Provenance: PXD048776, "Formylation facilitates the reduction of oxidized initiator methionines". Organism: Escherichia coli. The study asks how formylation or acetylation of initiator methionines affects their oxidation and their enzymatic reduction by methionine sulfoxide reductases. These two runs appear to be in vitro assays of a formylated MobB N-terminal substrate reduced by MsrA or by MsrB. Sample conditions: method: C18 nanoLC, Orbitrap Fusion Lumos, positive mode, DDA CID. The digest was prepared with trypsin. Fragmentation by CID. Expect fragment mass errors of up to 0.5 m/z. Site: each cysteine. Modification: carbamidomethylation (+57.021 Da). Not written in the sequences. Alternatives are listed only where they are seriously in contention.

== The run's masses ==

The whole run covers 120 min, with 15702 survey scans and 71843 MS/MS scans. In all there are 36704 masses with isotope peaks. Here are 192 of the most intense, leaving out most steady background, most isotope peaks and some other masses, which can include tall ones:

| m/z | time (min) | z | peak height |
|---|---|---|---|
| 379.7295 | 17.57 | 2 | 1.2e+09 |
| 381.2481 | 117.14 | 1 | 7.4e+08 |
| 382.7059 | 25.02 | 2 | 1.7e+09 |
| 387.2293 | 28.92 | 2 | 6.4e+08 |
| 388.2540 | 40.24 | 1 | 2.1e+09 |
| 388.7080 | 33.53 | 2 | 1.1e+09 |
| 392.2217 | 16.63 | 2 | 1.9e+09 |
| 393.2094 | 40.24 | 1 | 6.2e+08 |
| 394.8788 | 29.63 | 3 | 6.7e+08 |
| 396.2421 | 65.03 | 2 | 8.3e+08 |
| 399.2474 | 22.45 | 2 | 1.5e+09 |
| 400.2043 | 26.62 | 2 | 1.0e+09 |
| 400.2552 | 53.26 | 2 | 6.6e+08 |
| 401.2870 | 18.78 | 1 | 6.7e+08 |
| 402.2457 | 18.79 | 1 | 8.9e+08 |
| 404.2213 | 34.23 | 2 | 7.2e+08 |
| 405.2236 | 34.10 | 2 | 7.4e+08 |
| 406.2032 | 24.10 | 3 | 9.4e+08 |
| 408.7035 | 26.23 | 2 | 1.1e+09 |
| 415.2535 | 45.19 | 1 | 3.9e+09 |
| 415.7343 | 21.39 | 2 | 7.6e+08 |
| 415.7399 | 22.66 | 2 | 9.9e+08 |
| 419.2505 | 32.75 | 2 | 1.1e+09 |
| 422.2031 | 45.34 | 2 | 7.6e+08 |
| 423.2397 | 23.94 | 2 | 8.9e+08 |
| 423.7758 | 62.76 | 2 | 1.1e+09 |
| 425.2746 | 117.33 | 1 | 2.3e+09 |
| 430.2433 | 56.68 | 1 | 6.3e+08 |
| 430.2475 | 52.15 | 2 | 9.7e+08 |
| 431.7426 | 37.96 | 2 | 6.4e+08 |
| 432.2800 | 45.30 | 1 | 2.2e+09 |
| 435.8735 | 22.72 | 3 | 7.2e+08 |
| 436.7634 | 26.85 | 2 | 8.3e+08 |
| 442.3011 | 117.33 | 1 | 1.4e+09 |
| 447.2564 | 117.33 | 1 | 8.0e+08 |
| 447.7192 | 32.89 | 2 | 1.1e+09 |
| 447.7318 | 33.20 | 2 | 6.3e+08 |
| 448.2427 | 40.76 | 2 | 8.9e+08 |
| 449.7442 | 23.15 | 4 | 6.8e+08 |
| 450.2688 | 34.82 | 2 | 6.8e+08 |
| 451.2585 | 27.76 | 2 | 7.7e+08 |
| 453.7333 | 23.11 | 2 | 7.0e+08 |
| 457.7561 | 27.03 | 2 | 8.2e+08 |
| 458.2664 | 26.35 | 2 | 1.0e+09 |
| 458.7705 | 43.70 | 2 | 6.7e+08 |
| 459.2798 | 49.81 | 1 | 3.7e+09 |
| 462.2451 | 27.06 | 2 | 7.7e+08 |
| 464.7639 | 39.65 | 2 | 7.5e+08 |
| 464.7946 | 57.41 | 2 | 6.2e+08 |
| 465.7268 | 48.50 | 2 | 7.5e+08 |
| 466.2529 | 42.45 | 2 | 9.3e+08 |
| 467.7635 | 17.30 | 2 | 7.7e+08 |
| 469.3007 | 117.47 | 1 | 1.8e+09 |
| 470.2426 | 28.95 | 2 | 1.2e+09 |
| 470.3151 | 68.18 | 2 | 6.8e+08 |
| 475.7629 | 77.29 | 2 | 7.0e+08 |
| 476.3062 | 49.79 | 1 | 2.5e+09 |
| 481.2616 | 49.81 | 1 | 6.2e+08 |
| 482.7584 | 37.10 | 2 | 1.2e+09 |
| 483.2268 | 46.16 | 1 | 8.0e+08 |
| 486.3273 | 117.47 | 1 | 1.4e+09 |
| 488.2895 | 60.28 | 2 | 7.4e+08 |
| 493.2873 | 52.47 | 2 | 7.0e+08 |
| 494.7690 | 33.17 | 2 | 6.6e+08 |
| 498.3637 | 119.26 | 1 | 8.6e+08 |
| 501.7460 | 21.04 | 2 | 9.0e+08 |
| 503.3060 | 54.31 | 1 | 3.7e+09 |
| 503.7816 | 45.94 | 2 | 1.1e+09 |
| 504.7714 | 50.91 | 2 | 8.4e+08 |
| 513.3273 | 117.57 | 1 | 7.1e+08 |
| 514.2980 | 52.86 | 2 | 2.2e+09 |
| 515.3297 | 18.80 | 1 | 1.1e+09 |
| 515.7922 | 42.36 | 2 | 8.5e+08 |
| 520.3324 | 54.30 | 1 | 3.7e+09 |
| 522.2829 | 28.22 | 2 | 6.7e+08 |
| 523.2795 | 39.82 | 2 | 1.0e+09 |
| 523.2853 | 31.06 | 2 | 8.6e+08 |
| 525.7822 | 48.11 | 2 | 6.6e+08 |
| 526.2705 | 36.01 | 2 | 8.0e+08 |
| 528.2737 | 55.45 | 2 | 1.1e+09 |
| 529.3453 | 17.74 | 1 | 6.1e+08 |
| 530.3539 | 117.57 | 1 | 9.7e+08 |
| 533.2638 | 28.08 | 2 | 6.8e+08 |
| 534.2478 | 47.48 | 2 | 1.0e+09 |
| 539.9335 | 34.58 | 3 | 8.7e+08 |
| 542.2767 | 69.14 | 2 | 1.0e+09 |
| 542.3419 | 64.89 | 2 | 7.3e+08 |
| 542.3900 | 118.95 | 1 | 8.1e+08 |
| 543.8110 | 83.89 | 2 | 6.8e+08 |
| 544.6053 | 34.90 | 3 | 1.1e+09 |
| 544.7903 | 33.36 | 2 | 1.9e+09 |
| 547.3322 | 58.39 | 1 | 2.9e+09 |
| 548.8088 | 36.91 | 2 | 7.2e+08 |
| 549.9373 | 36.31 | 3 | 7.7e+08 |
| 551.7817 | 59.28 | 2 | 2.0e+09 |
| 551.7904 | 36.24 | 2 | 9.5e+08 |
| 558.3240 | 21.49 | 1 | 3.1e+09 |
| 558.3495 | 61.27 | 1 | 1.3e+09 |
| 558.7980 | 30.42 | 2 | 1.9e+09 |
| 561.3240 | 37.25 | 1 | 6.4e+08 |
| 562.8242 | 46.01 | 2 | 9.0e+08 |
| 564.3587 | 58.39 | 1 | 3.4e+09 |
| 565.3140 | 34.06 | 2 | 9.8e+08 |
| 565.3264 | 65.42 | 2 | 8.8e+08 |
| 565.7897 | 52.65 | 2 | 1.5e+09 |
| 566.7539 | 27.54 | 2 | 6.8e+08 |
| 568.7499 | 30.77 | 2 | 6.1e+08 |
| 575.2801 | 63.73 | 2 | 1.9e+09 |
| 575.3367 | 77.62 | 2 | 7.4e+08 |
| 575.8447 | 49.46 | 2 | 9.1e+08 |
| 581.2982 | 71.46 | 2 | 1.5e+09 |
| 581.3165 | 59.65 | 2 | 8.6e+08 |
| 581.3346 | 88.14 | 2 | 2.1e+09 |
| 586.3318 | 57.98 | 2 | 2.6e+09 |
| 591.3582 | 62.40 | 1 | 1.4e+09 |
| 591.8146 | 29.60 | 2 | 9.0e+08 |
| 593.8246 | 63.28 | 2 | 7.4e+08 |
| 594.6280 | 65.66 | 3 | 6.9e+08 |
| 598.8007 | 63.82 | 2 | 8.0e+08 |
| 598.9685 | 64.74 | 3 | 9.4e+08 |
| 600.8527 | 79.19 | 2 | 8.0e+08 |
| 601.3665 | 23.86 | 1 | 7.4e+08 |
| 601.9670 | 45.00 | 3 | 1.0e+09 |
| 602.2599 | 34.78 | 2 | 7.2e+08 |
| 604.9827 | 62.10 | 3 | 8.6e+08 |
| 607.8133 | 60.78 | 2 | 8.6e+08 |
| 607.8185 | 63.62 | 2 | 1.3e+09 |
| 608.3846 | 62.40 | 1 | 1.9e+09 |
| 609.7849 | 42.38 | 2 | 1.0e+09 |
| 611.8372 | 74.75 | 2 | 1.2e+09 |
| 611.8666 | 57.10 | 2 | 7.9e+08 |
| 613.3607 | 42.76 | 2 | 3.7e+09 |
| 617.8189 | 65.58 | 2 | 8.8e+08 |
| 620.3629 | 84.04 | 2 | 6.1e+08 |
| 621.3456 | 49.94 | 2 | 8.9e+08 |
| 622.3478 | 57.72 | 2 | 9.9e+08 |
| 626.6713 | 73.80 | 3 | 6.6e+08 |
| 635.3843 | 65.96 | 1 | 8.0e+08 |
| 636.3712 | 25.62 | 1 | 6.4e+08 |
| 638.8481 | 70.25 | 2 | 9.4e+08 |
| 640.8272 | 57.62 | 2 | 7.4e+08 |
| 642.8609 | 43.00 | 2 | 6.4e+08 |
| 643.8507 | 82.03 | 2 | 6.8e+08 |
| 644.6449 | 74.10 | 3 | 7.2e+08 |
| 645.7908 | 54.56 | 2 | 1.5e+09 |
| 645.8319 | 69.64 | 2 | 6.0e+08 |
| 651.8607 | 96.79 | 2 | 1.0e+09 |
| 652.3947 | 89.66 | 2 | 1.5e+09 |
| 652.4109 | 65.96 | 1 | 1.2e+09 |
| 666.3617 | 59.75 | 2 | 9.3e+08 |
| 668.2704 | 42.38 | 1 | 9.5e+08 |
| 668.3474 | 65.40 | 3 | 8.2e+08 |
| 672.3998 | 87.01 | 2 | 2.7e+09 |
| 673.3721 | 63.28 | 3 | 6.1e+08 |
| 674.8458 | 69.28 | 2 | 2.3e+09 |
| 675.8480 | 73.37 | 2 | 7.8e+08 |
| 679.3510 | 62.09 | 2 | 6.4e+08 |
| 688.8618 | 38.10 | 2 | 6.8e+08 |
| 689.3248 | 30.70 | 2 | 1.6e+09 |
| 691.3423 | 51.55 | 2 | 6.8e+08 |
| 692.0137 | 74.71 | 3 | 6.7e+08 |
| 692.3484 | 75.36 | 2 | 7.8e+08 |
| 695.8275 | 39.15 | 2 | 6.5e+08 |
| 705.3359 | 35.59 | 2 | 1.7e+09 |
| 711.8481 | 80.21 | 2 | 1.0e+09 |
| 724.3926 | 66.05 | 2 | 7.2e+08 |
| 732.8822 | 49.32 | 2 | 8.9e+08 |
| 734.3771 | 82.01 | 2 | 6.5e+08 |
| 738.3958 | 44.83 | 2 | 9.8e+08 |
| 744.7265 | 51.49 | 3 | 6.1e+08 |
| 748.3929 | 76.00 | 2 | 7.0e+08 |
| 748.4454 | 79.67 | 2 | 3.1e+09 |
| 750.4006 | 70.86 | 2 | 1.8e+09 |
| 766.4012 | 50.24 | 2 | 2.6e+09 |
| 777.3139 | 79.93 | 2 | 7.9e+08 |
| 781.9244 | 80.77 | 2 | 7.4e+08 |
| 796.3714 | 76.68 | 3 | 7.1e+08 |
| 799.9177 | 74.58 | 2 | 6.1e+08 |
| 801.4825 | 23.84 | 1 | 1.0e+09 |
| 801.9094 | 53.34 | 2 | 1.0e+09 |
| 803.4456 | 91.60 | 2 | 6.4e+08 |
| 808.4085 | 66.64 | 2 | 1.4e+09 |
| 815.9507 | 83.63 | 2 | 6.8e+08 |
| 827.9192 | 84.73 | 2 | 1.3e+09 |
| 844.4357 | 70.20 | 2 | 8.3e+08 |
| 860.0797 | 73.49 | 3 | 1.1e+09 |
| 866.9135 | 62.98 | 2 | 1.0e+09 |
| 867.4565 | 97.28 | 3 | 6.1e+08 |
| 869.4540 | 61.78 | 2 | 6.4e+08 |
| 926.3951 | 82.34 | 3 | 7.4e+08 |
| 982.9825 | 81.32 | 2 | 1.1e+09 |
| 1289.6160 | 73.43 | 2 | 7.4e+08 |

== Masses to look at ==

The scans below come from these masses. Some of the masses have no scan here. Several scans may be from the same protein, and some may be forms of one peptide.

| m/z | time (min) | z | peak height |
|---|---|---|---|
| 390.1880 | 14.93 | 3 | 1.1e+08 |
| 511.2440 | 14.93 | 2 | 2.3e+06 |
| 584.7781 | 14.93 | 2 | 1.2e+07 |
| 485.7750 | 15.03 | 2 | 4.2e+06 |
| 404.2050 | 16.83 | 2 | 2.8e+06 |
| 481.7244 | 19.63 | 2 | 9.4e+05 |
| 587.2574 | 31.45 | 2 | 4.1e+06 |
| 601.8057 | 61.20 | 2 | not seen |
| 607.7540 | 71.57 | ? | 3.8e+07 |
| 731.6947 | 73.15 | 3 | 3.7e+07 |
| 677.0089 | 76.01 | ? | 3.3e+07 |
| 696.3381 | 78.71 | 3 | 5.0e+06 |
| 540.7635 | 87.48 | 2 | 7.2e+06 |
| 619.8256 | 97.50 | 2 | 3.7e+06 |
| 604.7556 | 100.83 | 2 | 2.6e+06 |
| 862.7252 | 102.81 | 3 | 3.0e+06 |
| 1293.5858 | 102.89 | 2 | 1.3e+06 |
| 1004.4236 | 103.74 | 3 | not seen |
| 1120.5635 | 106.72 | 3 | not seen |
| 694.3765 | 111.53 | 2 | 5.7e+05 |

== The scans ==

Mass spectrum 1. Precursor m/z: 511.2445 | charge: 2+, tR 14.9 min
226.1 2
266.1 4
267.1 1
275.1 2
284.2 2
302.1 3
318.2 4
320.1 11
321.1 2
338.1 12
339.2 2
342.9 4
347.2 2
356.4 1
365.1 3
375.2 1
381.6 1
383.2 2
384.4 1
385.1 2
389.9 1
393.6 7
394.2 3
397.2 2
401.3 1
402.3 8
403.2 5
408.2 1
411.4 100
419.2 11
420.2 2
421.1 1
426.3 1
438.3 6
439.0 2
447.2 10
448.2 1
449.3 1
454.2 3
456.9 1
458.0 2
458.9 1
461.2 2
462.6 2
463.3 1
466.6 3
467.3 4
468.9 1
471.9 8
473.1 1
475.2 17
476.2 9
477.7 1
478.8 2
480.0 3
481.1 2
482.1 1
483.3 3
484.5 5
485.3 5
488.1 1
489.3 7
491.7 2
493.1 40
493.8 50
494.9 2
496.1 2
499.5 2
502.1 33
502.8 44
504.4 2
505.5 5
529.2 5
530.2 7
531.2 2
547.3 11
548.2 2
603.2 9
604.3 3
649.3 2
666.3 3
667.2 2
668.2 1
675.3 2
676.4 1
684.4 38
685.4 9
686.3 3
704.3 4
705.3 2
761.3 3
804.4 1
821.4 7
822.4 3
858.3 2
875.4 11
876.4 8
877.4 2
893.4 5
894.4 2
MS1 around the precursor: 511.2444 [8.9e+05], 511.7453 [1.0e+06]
Suggested sequence: AEHHQTGNK
Estimated confidence: secure, 99%
Protein: Glutamine--tRNA ligase (glnS, P00962)
Peak assignments: y7^2 411.4, y6 684.4, precursor-H2O^2 502.1, b4 475.2, b3 338.1, b3-H2O 320.1, y4 419.2, b8 875.4, y5 547.3, a4 447.2, b5 603.2, y6 isotope 685.4, y7 821.4, y5-H2O 529.2, b6 704.3, y3 318.2, y6-H2O 666.3, b5 isotope 604.3, b7 761.3, y7 isotope 822.4, b6 isotope 705.3, b8-NH3 858.3, y5 isotope 548.2, y4 isotope 420.2, y6-H2O isotope 667.2

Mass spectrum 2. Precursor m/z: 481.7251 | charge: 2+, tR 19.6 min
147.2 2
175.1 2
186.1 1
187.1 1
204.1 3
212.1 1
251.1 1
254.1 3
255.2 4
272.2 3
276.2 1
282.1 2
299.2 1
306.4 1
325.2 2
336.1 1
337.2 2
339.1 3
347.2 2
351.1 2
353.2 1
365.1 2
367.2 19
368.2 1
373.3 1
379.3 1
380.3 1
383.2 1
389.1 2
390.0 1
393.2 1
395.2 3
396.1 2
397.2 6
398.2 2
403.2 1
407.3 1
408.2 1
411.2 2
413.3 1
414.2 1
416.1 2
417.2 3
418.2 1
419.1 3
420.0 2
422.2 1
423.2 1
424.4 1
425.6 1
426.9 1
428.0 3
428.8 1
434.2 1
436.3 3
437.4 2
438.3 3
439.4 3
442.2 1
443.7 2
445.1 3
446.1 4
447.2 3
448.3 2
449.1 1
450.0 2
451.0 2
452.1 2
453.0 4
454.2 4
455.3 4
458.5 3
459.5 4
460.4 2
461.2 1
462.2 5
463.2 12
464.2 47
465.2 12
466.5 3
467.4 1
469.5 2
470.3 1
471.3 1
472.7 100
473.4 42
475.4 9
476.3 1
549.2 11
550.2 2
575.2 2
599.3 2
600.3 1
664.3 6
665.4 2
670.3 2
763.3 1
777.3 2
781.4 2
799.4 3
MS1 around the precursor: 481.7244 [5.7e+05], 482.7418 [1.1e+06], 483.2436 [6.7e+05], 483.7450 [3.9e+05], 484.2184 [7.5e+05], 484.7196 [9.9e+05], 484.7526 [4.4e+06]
Suggested sequence: QGLDSDAEK
Estimated confidence: secure, 99%
Protein: Thiol:disulfide interchange protein DsbC (dsbC, P0AEG7)
Peak assignments: precursor-H2O^2 472.7, y5 549.2, y6 664.3, b4-NH3 397.2, y4 462.2, y4-NH3 445.1, b8-NH3 799.4, y5 isotope 550.2, b3-NH3 282.1, y6 isotope 665.4, b7-NH3 670.3, b4-NH3 isotope 398.2

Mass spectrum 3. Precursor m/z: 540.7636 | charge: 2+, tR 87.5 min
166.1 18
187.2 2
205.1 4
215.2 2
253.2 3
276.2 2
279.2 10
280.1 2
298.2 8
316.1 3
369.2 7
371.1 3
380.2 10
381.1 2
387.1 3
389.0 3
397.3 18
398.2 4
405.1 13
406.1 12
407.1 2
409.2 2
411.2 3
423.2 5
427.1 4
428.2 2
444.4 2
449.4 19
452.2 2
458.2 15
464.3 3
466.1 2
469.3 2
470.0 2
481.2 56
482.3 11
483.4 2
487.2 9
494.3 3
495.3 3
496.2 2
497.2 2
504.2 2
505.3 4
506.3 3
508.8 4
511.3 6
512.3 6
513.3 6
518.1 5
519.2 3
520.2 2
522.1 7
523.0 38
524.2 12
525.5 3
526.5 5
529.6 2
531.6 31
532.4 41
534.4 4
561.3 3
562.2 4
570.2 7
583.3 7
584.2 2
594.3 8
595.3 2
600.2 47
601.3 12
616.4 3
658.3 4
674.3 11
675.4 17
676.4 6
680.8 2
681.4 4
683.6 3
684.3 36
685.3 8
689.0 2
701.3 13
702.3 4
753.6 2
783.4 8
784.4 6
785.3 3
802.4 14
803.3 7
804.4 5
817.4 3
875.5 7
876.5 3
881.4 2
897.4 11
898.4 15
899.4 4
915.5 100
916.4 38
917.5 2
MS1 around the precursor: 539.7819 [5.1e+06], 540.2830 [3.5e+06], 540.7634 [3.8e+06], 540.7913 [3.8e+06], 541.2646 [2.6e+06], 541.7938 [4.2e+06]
Suggested sequence: DAEGNITTIF
Estimated confidence: secure, 99%
Protein: Glutamine--tRNA ligase (glnS, P00962)
Peak assignments: b9 915.5, y4 481.2, b6 600.2, b9 isotope 916.4, b7-NH3 684.3, precursor-H2O^2 531.6, y1 166.1, b9-NH3 898.4, b8 802.4, b7 701.3, b6 isotope 601.3, y4 isotope 482.3, b9-H2O 897.4, y3 380.2, y2 279.2, b5 487.2, y5 594.3, b7-NH3 isotope 685.3, b3-H2O 298.2, b8 isotope 803.3, b6-NH3 583.3, b9-NH3 isotope 899.4, b7 isotope 702.3, b3 316.1, y5 isotope 595.3, y3 isotope 381.1, b6-NH3 isotope 584.2

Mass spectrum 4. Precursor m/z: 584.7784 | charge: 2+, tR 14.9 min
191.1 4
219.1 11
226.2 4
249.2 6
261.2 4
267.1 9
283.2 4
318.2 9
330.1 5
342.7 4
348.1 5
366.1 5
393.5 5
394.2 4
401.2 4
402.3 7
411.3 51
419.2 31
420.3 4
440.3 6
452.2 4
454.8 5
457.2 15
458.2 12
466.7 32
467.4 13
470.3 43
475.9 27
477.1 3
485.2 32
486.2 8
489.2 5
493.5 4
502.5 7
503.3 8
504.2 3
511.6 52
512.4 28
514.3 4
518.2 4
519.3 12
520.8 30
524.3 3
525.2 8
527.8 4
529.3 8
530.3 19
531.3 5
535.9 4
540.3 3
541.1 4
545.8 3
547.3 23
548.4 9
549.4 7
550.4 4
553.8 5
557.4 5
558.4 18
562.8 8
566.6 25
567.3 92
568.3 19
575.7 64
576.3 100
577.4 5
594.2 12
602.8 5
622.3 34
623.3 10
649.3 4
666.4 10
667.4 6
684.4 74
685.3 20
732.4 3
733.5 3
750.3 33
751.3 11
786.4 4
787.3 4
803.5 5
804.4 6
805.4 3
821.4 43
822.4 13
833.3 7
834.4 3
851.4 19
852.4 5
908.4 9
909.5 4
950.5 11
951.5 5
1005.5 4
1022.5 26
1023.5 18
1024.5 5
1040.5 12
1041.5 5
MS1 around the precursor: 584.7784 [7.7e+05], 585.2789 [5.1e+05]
Relative to scan 1, the neutral mass is about 147.07 Da heavier. The two peak together, so the shorter may have broken off the longer in the ion source. Recurring here: that scan's y3, y4, y5, y6, y7 and y7^2. Moved by the same mass: scan 1's b3 to 485.2 (b4 here), b4 to 622.3 (b5 here), b5 to 750.3 (b6 here), b6 to 851.4 (b7 here), b7 to 908.4 (b8 here).
Suggested sequence: FAEHHQTGNK
Estimated confidence: secure, 99%
Protein: Glutamine--tRNA ligase (glnS, P00962)
Peak assignments: y6 684.4, precursor-H2O^2 575.7, y9^2 or b9^2 511.6, y7^2 411.3, y7 821.4, b5 622.3, b6 750.3, b4 485.2, y4 419.2, y8^2 475.9, b9 1022.5, y5 547.3, y6 isotope 685.3, b7 851.4, b9 isotope 1023.5, a4 457.2, y7 isotope 822.4, y8 950.5, b6 isotope 751.3, b2 219.1, b5 isotope 623.3, b8 908.4, y3 318.2, y5 isotope 548.4, b4 isotope 486.2, y5-H2O 529.3, b7-H2O 833.3, y7-NH3 804.4, b7 isotope 852.4, b3-H2O 330.1, b3 348.1, y8 isotope 951.5, y7-H2O 803.5, y6^2 342.7, a2 191.1, b9-NH3 1005.5, b8 isotope 909.5, y2 261.2, y4-H2O 401.2, y4 isotope 420.3, y7-NH3 isotope 805.4, b6-H2O 732.4

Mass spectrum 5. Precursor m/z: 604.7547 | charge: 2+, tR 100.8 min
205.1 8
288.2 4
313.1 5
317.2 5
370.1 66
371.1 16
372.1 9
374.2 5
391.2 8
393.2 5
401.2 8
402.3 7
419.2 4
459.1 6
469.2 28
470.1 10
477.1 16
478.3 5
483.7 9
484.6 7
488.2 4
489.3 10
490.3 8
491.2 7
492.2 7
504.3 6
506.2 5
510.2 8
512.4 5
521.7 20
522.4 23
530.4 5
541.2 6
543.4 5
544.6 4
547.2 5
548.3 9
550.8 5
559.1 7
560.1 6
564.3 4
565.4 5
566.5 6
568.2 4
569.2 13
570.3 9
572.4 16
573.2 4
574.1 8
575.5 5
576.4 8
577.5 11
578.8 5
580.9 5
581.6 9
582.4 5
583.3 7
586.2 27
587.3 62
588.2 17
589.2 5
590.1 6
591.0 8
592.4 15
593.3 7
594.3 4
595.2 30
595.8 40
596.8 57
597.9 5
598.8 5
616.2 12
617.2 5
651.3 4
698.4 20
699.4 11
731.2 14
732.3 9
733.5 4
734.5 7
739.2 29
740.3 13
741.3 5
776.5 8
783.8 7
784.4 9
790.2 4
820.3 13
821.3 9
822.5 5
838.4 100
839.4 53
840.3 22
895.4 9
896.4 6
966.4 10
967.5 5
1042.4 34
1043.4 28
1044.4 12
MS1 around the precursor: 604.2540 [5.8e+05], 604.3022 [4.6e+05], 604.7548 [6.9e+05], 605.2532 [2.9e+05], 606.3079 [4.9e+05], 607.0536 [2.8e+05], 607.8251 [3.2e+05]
Suggested sequence: no reliable match

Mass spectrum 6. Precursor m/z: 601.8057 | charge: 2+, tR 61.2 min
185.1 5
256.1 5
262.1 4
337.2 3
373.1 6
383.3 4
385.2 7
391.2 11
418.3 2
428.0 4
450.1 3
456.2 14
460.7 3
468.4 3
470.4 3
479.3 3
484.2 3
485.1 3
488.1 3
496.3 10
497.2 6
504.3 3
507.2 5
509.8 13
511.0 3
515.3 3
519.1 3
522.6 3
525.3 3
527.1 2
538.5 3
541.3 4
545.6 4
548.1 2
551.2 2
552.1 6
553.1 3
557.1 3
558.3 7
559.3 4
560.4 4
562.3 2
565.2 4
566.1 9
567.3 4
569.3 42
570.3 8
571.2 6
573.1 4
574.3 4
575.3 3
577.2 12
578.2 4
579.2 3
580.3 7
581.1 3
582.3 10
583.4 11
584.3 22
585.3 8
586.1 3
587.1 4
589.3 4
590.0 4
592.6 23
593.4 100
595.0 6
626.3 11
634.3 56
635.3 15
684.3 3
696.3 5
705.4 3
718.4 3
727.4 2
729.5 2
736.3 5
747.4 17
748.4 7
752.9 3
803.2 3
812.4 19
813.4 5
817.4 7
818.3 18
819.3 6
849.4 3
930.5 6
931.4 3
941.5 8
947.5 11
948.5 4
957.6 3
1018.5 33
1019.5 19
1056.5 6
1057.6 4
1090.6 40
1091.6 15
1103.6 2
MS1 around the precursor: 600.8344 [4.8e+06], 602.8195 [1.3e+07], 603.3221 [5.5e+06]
Suggested sequence: AIAEALGWEDK
Estimated confidence: secure, 99%
Protein: GTPase ObgE/CgtA (obgE, P42641) (or a close relative)
Peak assignments: y5 634.3, b6 569.3, y9 1018.5, precursor-H2O^2 592.6, y9 isotope 1019.5, b8 812.4, y7 818.3, y6 747.4, y5 isotope 635.3, b5 456.2, y9^2 509.8, y4 577.2, y8 947.5, y3 391.2, b7 626.3, b6 isotope 570.3, b9 941.5, b4 385.2, y6 isotope 748.4, y7 isotope 819.3, b10 1056.5, y3-H2O 373.1, b2 185.1, b8 isotope 813.4, b3 256.1, y4 isotope 578.2, y2 262.1, y8 isotope 948.5, b10 isotope 1057.6

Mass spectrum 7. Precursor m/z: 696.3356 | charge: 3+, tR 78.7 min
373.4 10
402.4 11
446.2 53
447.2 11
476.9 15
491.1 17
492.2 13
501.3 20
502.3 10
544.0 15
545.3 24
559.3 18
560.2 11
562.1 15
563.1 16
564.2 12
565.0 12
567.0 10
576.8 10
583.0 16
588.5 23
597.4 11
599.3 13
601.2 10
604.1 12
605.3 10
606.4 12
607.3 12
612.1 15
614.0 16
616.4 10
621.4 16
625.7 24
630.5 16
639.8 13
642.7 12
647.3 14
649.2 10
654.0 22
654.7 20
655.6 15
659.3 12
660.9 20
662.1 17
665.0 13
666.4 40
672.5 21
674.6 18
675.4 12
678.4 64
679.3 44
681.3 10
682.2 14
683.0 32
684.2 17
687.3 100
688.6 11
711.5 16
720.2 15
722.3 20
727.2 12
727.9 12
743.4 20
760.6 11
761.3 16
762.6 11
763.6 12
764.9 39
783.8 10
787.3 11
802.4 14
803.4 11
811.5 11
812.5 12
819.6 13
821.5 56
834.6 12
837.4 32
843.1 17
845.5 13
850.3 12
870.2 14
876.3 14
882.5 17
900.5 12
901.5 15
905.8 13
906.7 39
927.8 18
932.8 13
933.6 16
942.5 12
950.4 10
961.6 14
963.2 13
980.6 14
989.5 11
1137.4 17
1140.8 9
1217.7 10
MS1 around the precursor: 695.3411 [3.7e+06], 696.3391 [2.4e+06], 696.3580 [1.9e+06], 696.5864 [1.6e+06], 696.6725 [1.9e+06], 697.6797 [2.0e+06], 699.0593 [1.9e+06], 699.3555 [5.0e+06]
Suggested sequence: YLSQAGAGLM[Oxidation]ELDYLPSDK
Estimated confidence: secure, 98%
Protein: LPS-assembly protein LptD (lptD, P31554)
Peak assignments: b15^2 821.5, y4 446.2, b14^2 764.9, y7 837.4, b5-H2O 545.3, y6 722.3, y5 559.3, b11 1137.4, y10^2 614.0, b16^2 870.2, y4 isotope 447.2, y8 950.4

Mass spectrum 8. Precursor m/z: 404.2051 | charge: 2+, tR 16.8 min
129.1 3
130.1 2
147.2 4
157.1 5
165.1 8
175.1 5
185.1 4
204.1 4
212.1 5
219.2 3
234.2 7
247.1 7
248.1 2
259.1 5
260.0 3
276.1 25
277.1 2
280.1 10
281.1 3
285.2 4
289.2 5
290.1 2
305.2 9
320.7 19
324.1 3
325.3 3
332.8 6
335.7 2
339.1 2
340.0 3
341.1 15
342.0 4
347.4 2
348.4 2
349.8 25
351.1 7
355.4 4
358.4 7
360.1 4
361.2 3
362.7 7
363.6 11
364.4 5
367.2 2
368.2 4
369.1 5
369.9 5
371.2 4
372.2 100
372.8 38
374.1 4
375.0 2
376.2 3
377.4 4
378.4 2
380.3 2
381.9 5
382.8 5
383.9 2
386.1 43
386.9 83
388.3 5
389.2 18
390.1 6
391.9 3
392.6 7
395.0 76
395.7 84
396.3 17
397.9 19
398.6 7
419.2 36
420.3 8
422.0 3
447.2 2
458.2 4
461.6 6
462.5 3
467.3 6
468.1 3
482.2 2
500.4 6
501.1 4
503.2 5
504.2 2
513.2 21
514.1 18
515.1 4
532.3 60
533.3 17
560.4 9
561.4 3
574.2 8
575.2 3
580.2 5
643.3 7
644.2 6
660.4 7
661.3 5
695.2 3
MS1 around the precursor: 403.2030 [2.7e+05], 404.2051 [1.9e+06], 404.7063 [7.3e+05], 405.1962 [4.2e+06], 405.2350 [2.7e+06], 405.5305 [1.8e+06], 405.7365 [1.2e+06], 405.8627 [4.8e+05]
Suggested sequence: M[Oxidation]QINASK
Estimated confidence: secure, 99%
Protein: Outer membrane lipoprotein RcsF (rcsF, P69411)
Peak assignments: b3-NH3 372.2, precursor-H2O^2 395.7, y5 532.3, y4 419.2, b2 276.1, b3 389.2, y5 isotope 533.3, y3 305.2, y4 isotope 420.3, b5 574.2, y6 660.4, y2 234.2, b3 isotope 390.1, b2-NH3 259.1, b4 503.2, y1 147.2, b3-H2O 371.2, y1-H2O 129.1, b5 isotope 575.2, b4 isotope 504.2

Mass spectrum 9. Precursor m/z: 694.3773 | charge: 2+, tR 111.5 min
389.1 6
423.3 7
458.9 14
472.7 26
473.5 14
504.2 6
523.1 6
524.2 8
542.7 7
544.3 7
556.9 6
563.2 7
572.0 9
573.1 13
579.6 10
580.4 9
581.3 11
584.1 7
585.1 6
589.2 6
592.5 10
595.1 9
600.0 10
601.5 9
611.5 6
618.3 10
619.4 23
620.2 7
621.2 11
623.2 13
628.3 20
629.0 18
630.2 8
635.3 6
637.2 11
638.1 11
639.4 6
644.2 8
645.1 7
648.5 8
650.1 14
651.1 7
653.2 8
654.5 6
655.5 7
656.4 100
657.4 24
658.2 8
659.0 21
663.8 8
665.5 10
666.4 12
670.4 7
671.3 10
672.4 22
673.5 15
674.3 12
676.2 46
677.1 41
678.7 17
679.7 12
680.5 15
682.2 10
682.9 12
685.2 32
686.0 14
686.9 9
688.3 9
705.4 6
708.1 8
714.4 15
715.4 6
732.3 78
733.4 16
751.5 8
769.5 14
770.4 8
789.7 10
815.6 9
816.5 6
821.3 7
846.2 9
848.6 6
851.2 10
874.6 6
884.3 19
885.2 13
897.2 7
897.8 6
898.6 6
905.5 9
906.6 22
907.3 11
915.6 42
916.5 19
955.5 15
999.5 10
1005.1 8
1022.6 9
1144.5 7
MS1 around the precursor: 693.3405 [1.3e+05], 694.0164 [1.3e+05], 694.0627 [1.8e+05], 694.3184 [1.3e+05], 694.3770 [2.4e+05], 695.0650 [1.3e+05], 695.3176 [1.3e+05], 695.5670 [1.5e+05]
Suggested sequence: SFVVADIPGLIEGA
Estimated confidence: favoured, 75%
Protein: GTPase ObgE/CgtA (obgE, P42641) (or a close relative), if the peptide is right
Peak assignments: y7 656.4, b7 732.3, precursor-H2O^2 685.2, y7 isotope 657.4, b6 619.4, y9 884.3, b7 isotope 733.4, b7-H2O 714.4, y10 955.5, y8 769.5, y9 isotope 885.2, b10 999.5, y8 isotope 770.4, b6 isotope 620.2, b7-H2O isotope 715.4, y4 389.1, b5 504.2

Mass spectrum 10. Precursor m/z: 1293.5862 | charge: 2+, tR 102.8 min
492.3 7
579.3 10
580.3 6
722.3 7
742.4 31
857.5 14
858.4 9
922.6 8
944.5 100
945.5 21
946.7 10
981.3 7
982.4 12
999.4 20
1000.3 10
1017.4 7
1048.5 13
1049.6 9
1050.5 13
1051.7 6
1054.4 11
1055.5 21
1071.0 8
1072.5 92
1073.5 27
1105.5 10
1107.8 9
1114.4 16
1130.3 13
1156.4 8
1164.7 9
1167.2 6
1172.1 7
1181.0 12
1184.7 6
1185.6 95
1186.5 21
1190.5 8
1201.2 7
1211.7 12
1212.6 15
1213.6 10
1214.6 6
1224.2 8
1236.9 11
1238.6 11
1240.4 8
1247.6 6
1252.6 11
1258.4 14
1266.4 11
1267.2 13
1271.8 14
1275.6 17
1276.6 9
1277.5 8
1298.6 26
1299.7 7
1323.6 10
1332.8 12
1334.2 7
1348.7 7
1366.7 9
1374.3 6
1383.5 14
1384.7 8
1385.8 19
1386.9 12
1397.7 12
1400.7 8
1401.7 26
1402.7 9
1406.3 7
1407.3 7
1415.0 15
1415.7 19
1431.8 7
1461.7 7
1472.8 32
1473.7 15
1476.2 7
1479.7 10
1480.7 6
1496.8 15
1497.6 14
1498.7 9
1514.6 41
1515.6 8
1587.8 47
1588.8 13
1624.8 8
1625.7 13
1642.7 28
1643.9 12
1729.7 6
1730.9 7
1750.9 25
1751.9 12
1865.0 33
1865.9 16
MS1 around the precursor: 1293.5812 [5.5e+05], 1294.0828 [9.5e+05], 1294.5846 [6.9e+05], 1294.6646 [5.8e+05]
Suggested sequence: DQSDIYNYDSSLLQSDYSGLFR
Estimated confidence: secure, 99%
Protein: LPS-assembly protein LptD (lptD, P31554)
Peak assignments: y8 944.5, y10 1185.6, y9 1072.5, y14 1587.8, b13 1514.6, y16 1865.0, y13 1472.8, y6 742.4, b14 1642.7, y9 isotope 1073.5, y11 1298.6, b12 1401.7, y15 1750.9, y9-NH3 1055.5, y8 isotope 945.5, y10 isotope 1186.5, b8 999.4, y12 1385.8, y16 isotope 1865.9, b9 1114.4, y13 isotope 1473.7, b13-H2O 1496.8, b12-H2O 1383.5, y7 857.5, b13-H2O isotope 1497.6, b14-NH3 1625.7, y14 isotope 1588.8, y12 isotope 1386.9, y15 isotope 1751.9, b14 isotope 1643.9, b8-NH3 982.4, b8 isotope 1000.3, y5 579.3, b12 isotope 1402.7, y7 isotope 858.4, b14-H2O 1624.8, y18^2 1071.0, b13 isotope 1515.6, y20^2 1172.1, b15 isotope 1730.9, b6 722.3, b8-H2O 981.3, y11 isotope 1299.7, y4 492.3, b15 1729.7

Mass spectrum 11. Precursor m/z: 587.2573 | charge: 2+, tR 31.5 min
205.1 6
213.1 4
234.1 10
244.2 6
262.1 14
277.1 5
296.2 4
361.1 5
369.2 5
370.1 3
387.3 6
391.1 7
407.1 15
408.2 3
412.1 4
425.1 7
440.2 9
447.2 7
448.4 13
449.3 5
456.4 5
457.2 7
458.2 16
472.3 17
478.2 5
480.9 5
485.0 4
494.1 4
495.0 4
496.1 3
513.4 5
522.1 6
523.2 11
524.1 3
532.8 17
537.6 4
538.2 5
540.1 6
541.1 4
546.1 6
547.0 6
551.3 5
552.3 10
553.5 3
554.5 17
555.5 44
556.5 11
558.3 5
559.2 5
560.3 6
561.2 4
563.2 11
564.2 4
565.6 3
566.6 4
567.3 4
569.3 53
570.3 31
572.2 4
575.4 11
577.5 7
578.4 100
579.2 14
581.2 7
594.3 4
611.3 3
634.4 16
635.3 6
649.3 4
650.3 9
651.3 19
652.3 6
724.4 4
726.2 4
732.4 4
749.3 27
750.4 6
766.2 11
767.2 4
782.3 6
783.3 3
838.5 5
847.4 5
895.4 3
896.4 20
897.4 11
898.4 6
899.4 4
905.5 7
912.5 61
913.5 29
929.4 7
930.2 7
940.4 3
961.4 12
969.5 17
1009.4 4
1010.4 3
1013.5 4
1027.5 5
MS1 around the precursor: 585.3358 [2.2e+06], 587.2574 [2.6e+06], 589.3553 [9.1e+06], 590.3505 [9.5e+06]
Suggested sequence: CTYDADTLSK
Estimated confidence: secure, 99%
Protein: Glutamine--tRNA ligase (glnS, P00962)
Peak assignments: precursor-H2O^2 578.4, y8 912.5, y8 isotope 913.5, y7 749.3, y6 634.4, b3-H2O 407.1, b2 262.1, y4 448.4, y5 563.2, y2 or a2 234.1, b3 425.1, b4-H2O 522.1, b4 540.1, y7 isotope 750.4, y6 isotope 635.3, b2-H2O 244.2, y4 isotope 449.3, b9 1027.5, y5 isotope 564.2, b6 726.2, y7-NH3 732.4, b9-H2O 1009.4, y9 1013.5, b5 611.3, b3-H2O isotope 408.2, b8 940.4, y8-NH3 895.4

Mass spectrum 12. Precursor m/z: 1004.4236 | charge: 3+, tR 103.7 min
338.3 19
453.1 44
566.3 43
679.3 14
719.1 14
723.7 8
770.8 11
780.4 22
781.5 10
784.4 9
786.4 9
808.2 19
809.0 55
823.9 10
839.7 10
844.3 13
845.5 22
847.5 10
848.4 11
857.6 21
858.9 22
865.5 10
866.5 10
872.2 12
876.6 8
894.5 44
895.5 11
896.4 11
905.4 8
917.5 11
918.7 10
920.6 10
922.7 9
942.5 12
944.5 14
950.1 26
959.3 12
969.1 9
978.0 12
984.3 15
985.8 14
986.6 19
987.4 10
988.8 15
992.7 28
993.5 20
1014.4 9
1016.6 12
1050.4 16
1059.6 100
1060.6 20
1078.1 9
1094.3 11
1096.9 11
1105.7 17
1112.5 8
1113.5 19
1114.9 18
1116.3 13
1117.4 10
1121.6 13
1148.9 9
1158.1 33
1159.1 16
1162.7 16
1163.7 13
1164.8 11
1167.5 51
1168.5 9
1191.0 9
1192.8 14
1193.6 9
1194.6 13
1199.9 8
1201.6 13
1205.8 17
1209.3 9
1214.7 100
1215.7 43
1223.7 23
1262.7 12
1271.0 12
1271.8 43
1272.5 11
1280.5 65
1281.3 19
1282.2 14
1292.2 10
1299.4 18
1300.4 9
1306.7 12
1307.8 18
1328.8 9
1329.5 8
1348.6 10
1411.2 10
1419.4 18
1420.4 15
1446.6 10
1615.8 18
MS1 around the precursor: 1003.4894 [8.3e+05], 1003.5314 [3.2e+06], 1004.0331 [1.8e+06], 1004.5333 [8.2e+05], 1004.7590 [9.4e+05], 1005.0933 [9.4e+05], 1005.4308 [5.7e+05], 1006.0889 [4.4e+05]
Suggested sequence: GGPDGGDGGDGGDVWM[Oxidation]EADENLNTLIDYR
Estimated confidence: probable, 90%
Protein: GTPase ObgE/CgtA (obgE, P42641) (or a close relative)
Peak assignments: b22^2 1059.6, b25-H2O^2 1214.7, b26^2 1280.5, y3 453.1, y7 894.5, y4 566.3, b24-H2O^2 1158.1, y15^2 950.1, b25^2 1223.7, y6 780.4, b14 1113.5, y2 338.3, b28^2 1419.4, b15 1299.4, y5 679.3, y12^2 719.1, y9 1121.6, y7 isotope 895.5, y6 isotope 781.5, b16 1446.6, b18^2 823.9, b15 isotope 1300.4, b13 1014.4, b16^2 723.7

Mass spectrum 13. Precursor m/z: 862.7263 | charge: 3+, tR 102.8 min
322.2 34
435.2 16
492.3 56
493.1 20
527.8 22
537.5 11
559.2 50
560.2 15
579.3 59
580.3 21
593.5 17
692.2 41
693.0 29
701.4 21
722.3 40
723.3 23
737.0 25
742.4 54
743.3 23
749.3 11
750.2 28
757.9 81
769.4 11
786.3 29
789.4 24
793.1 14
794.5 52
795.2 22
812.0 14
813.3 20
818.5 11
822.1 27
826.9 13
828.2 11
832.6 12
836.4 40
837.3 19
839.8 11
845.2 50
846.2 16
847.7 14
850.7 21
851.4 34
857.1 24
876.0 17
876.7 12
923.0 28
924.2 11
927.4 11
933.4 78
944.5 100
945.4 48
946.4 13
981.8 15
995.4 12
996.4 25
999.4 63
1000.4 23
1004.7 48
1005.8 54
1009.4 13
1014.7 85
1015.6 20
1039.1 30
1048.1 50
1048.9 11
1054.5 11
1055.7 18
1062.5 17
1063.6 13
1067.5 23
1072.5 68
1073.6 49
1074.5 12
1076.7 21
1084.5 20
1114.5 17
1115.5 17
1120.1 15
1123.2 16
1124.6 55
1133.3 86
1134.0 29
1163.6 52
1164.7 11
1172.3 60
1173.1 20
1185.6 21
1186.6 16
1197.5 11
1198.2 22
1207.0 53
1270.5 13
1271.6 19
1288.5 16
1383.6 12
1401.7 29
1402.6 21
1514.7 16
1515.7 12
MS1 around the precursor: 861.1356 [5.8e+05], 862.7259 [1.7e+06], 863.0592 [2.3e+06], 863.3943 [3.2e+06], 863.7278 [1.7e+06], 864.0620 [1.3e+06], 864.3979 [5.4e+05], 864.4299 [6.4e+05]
The same neutral mass as scan 10, in a different charge state and at about the same time. Shared peaks include that scan's b13, y4, y5, y6, y8, y9, y10 and y20^2.
Suggested sequence: DQSDIYNYDSSLLQSDYSGLFR
Estimated confidence: secure, 99%
Protein: LPS-assembly protein LptD (lptD, P31554)
Peak assignments: y8 944.5, b20^2 1133.3, y17^2 1014.7, b13^2 757.9, y16^2 933.4, y9 1072.5, b8 999.4, y20^2 1172.3, y5 579.3, y4 492.3, y6 742.4, b21^2 1207.0, y14^2 794.5, b5 559.2, b18^2 1048.1, y9 isotope 1073.6, y8 isotope 945.4, b17^2 1004.7, b7 836.4, b6 722.3, y2 322.2, b18-H2O^2 1039.1, b12 1401.7, b16^2 923.0, b14^2 822.1, y13^2 737.0, b8 isotope 1000.4, b19-H2O^2 1067.5, b6 isotope 723.3, y6 isotope 743.3, y10 1185.6, b12^2 701.4, b12 isotope 1402.6, y5 isotope 580.3, b19^2 1076.7, y4 isotope 493.1, b7 isotope 837.3, y10^2 593.5, b9 1114.5, y15^2 876.0, y3 435.2, y10 isotope 1186.6, b13 1514.7, b11 1288.5, b5 isotope 560.2, b11-H2O 1270.5, b17-H2O^2 995.4, b12-H2O 1383.6, b13 isotope 1515.7, y9-H2O 1054.5, y8-NH3 927.4

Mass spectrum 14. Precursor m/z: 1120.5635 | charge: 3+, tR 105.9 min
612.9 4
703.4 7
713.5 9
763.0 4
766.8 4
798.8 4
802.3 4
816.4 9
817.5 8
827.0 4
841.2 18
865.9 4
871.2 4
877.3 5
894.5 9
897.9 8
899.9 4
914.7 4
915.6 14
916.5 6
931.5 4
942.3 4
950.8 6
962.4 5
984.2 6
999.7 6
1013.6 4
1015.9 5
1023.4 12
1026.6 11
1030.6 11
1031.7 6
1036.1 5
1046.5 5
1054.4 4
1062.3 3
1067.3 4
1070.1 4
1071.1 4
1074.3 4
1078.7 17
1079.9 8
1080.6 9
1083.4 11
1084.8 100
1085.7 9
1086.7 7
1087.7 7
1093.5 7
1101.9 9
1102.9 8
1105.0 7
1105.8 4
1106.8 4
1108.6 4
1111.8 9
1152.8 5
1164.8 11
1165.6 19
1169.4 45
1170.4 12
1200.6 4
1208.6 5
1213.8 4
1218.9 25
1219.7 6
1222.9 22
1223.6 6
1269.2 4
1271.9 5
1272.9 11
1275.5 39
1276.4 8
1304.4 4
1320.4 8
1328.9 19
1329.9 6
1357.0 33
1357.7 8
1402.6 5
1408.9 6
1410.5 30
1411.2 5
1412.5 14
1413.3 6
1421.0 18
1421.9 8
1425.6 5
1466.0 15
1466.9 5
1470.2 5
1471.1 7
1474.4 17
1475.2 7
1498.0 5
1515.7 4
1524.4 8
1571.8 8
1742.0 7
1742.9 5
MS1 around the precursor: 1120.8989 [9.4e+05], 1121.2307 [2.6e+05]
Suggested sequence: not identified

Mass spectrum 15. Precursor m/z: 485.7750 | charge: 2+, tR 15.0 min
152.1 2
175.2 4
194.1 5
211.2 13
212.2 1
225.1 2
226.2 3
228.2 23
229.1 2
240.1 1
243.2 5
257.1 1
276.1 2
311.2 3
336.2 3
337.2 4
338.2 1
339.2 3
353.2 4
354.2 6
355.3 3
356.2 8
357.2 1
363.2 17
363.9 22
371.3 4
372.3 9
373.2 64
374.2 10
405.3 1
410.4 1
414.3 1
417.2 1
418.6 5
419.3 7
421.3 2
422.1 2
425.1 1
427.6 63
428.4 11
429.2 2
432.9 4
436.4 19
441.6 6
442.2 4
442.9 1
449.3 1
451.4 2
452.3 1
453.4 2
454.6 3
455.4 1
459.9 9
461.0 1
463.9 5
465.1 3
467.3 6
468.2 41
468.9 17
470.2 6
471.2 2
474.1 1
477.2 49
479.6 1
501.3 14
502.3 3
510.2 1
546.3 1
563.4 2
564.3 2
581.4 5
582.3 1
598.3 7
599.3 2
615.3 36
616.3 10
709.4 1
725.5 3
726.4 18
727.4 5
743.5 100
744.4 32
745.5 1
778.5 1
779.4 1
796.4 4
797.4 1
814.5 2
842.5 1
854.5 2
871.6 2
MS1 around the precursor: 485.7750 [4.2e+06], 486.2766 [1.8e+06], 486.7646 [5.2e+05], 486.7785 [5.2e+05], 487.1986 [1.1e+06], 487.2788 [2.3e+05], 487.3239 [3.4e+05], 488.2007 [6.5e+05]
Suggested sequence: VQQNKPTR
Estimated confidence: secure, 99%
Protein: Large ribosomal subunit protein bL32 (rpmF, P0A7N5)
Peak assignments: y6 743.5, y3 373.2, precursor-H2O^2 477.2, y5 615.3, y6 isotope 744.4, b2 228.2, y7^2 436.4, y6-NH3 726.4, y6-H2O^2 363.2, y4 501.3, b2-NH3 211.2, y5 isotope 616.3, y3 isotope 374.2, y6^2 372.3, b4 470.2, y6-NH3 isotope 727.4, b5-NH3 581.4, y1 175.2, b7 796.4, a4 442.2, y6-H2O 725.5, y4 isotope 502.3, b3-NH3 339.2, b4 isotope 471.2, y2 276.1, b5-NH3 isotope 582.3, b7 isotope 797.4

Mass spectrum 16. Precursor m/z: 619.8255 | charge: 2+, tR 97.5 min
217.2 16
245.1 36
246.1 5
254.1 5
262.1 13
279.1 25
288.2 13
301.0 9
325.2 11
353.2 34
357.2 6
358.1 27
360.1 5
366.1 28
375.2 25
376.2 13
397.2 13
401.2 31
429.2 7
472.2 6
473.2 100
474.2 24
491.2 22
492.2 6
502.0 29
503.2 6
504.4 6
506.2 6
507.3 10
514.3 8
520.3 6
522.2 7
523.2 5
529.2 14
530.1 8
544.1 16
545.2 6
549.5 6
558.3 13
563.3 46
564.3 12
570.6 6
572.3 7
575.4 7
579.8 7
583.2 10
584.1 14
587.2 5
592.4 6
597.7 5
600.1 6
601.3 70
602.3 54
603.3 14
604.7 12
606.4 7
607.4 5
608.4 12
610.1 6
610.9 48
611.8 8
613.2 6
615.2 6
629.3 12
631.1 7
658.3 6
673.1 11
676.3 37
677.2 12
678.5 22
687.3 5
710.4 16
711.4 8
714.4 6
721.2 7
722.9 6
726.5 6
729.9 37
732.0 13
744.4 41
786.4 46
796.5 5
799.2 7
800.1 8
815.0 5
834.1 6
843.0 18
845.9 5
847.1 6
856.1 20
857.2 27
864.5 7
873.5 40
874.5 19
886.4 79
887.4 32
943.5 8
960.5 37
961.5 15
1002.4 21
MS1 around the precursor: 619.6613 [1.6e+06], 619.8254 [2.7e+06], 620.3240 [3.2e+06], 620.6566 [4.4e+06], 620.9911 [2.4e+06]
Suggested sequence: VGPVPIFYSPY
Estimated confidence: secure, 99%
Protein: LPS-assembly protein LptD (lptD, P31554)
Peak assignments: y7 886.4, precursor-H2O^2 610.9, b6 563.3, b8 873.5, y5 676.3, b9 960.5, b4 353.2, y7 isotope 887.4, y3 366.1, y2 279.1, b8 isotope 874.5, b7 710.4, b9 isotope 961.5, y4 529.2, b6 isotope 564.3, y5 isotope 677.2, a4 325.2, b7 isotope 711.4, y5-H2O 658.3, b3 254.1

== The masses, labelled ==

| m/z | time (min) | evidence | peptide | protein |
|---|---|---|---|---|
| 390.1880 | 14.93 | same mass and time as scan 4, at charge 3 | FAEHHQTGNK | glnS |
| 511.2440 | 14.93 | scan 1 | AEHHQTGNK | glnS |
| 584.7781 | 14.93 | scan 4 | FAEHHQTGNK | glnS |
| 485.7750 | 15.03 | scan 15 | VQQNKPTR | rpmF |
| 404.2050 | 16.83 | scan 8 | M[Oxidation]QINASK | rcsF |
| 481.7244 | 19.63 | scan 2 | QGLDSDAEK | dsbC |
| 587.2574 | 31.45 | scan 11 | CTYDADTLSK | glnS |
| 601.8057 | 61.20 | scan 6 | AIAEALGWEDK | obgE (or a close relative) |
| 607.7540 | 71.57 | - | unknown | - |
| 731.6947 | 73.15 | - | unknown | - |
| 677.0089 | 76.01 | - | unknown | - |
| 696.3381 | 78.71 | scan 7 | YLSQAGAGLM[Oxidation]ELDYLPSDK | lptD |
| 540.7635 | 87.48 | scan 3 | DAEGNITTIF | glnS |
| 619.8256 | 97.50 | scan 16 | VGPVPIFYSPY | lptD |
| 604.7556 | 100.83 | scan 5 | unknown | - |
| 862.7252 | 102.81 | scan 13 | DQSDIYNYDSSLLQSDYSGLFR | lptD |
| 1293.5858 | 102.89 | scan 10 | DQSDIYNYDSSLLQSDYSGLFR | lptD |
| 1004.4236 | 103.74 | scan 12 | GGPDGGDGGDGGDVWM[Oxidation]EADENLNTLIDYR | obgE (or a close relative) |
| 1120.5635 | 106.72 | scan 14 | unknown | - |
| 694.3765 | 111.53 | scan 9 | SFVVADIPGLIEGA (uncertain) | obgE (or a close relative), if the peptide is right |

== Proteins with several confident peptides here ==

- Scans 1, 3, 4 and 11: 4 peptides of Glutamine--tRNA ligase (glnS, P00962). These scans cover residues 196-205 and 426-445 of its 554 residues.
- Scans 6 and 12: 2 peptides of GTPase ObgE/CgtA (obgE, P42641). These scans cover residues 32-60 and 299-309 of its 390 residues. Each could also come from a close relative. Scan 9 may belong here too.
- Scans 7, 10, 13 and 16: 3 peptides of LPS-assembly protein LptD (lptD, P31554). These scans cover residues 205-215, 278-296 and 521-542 of its 784 residues.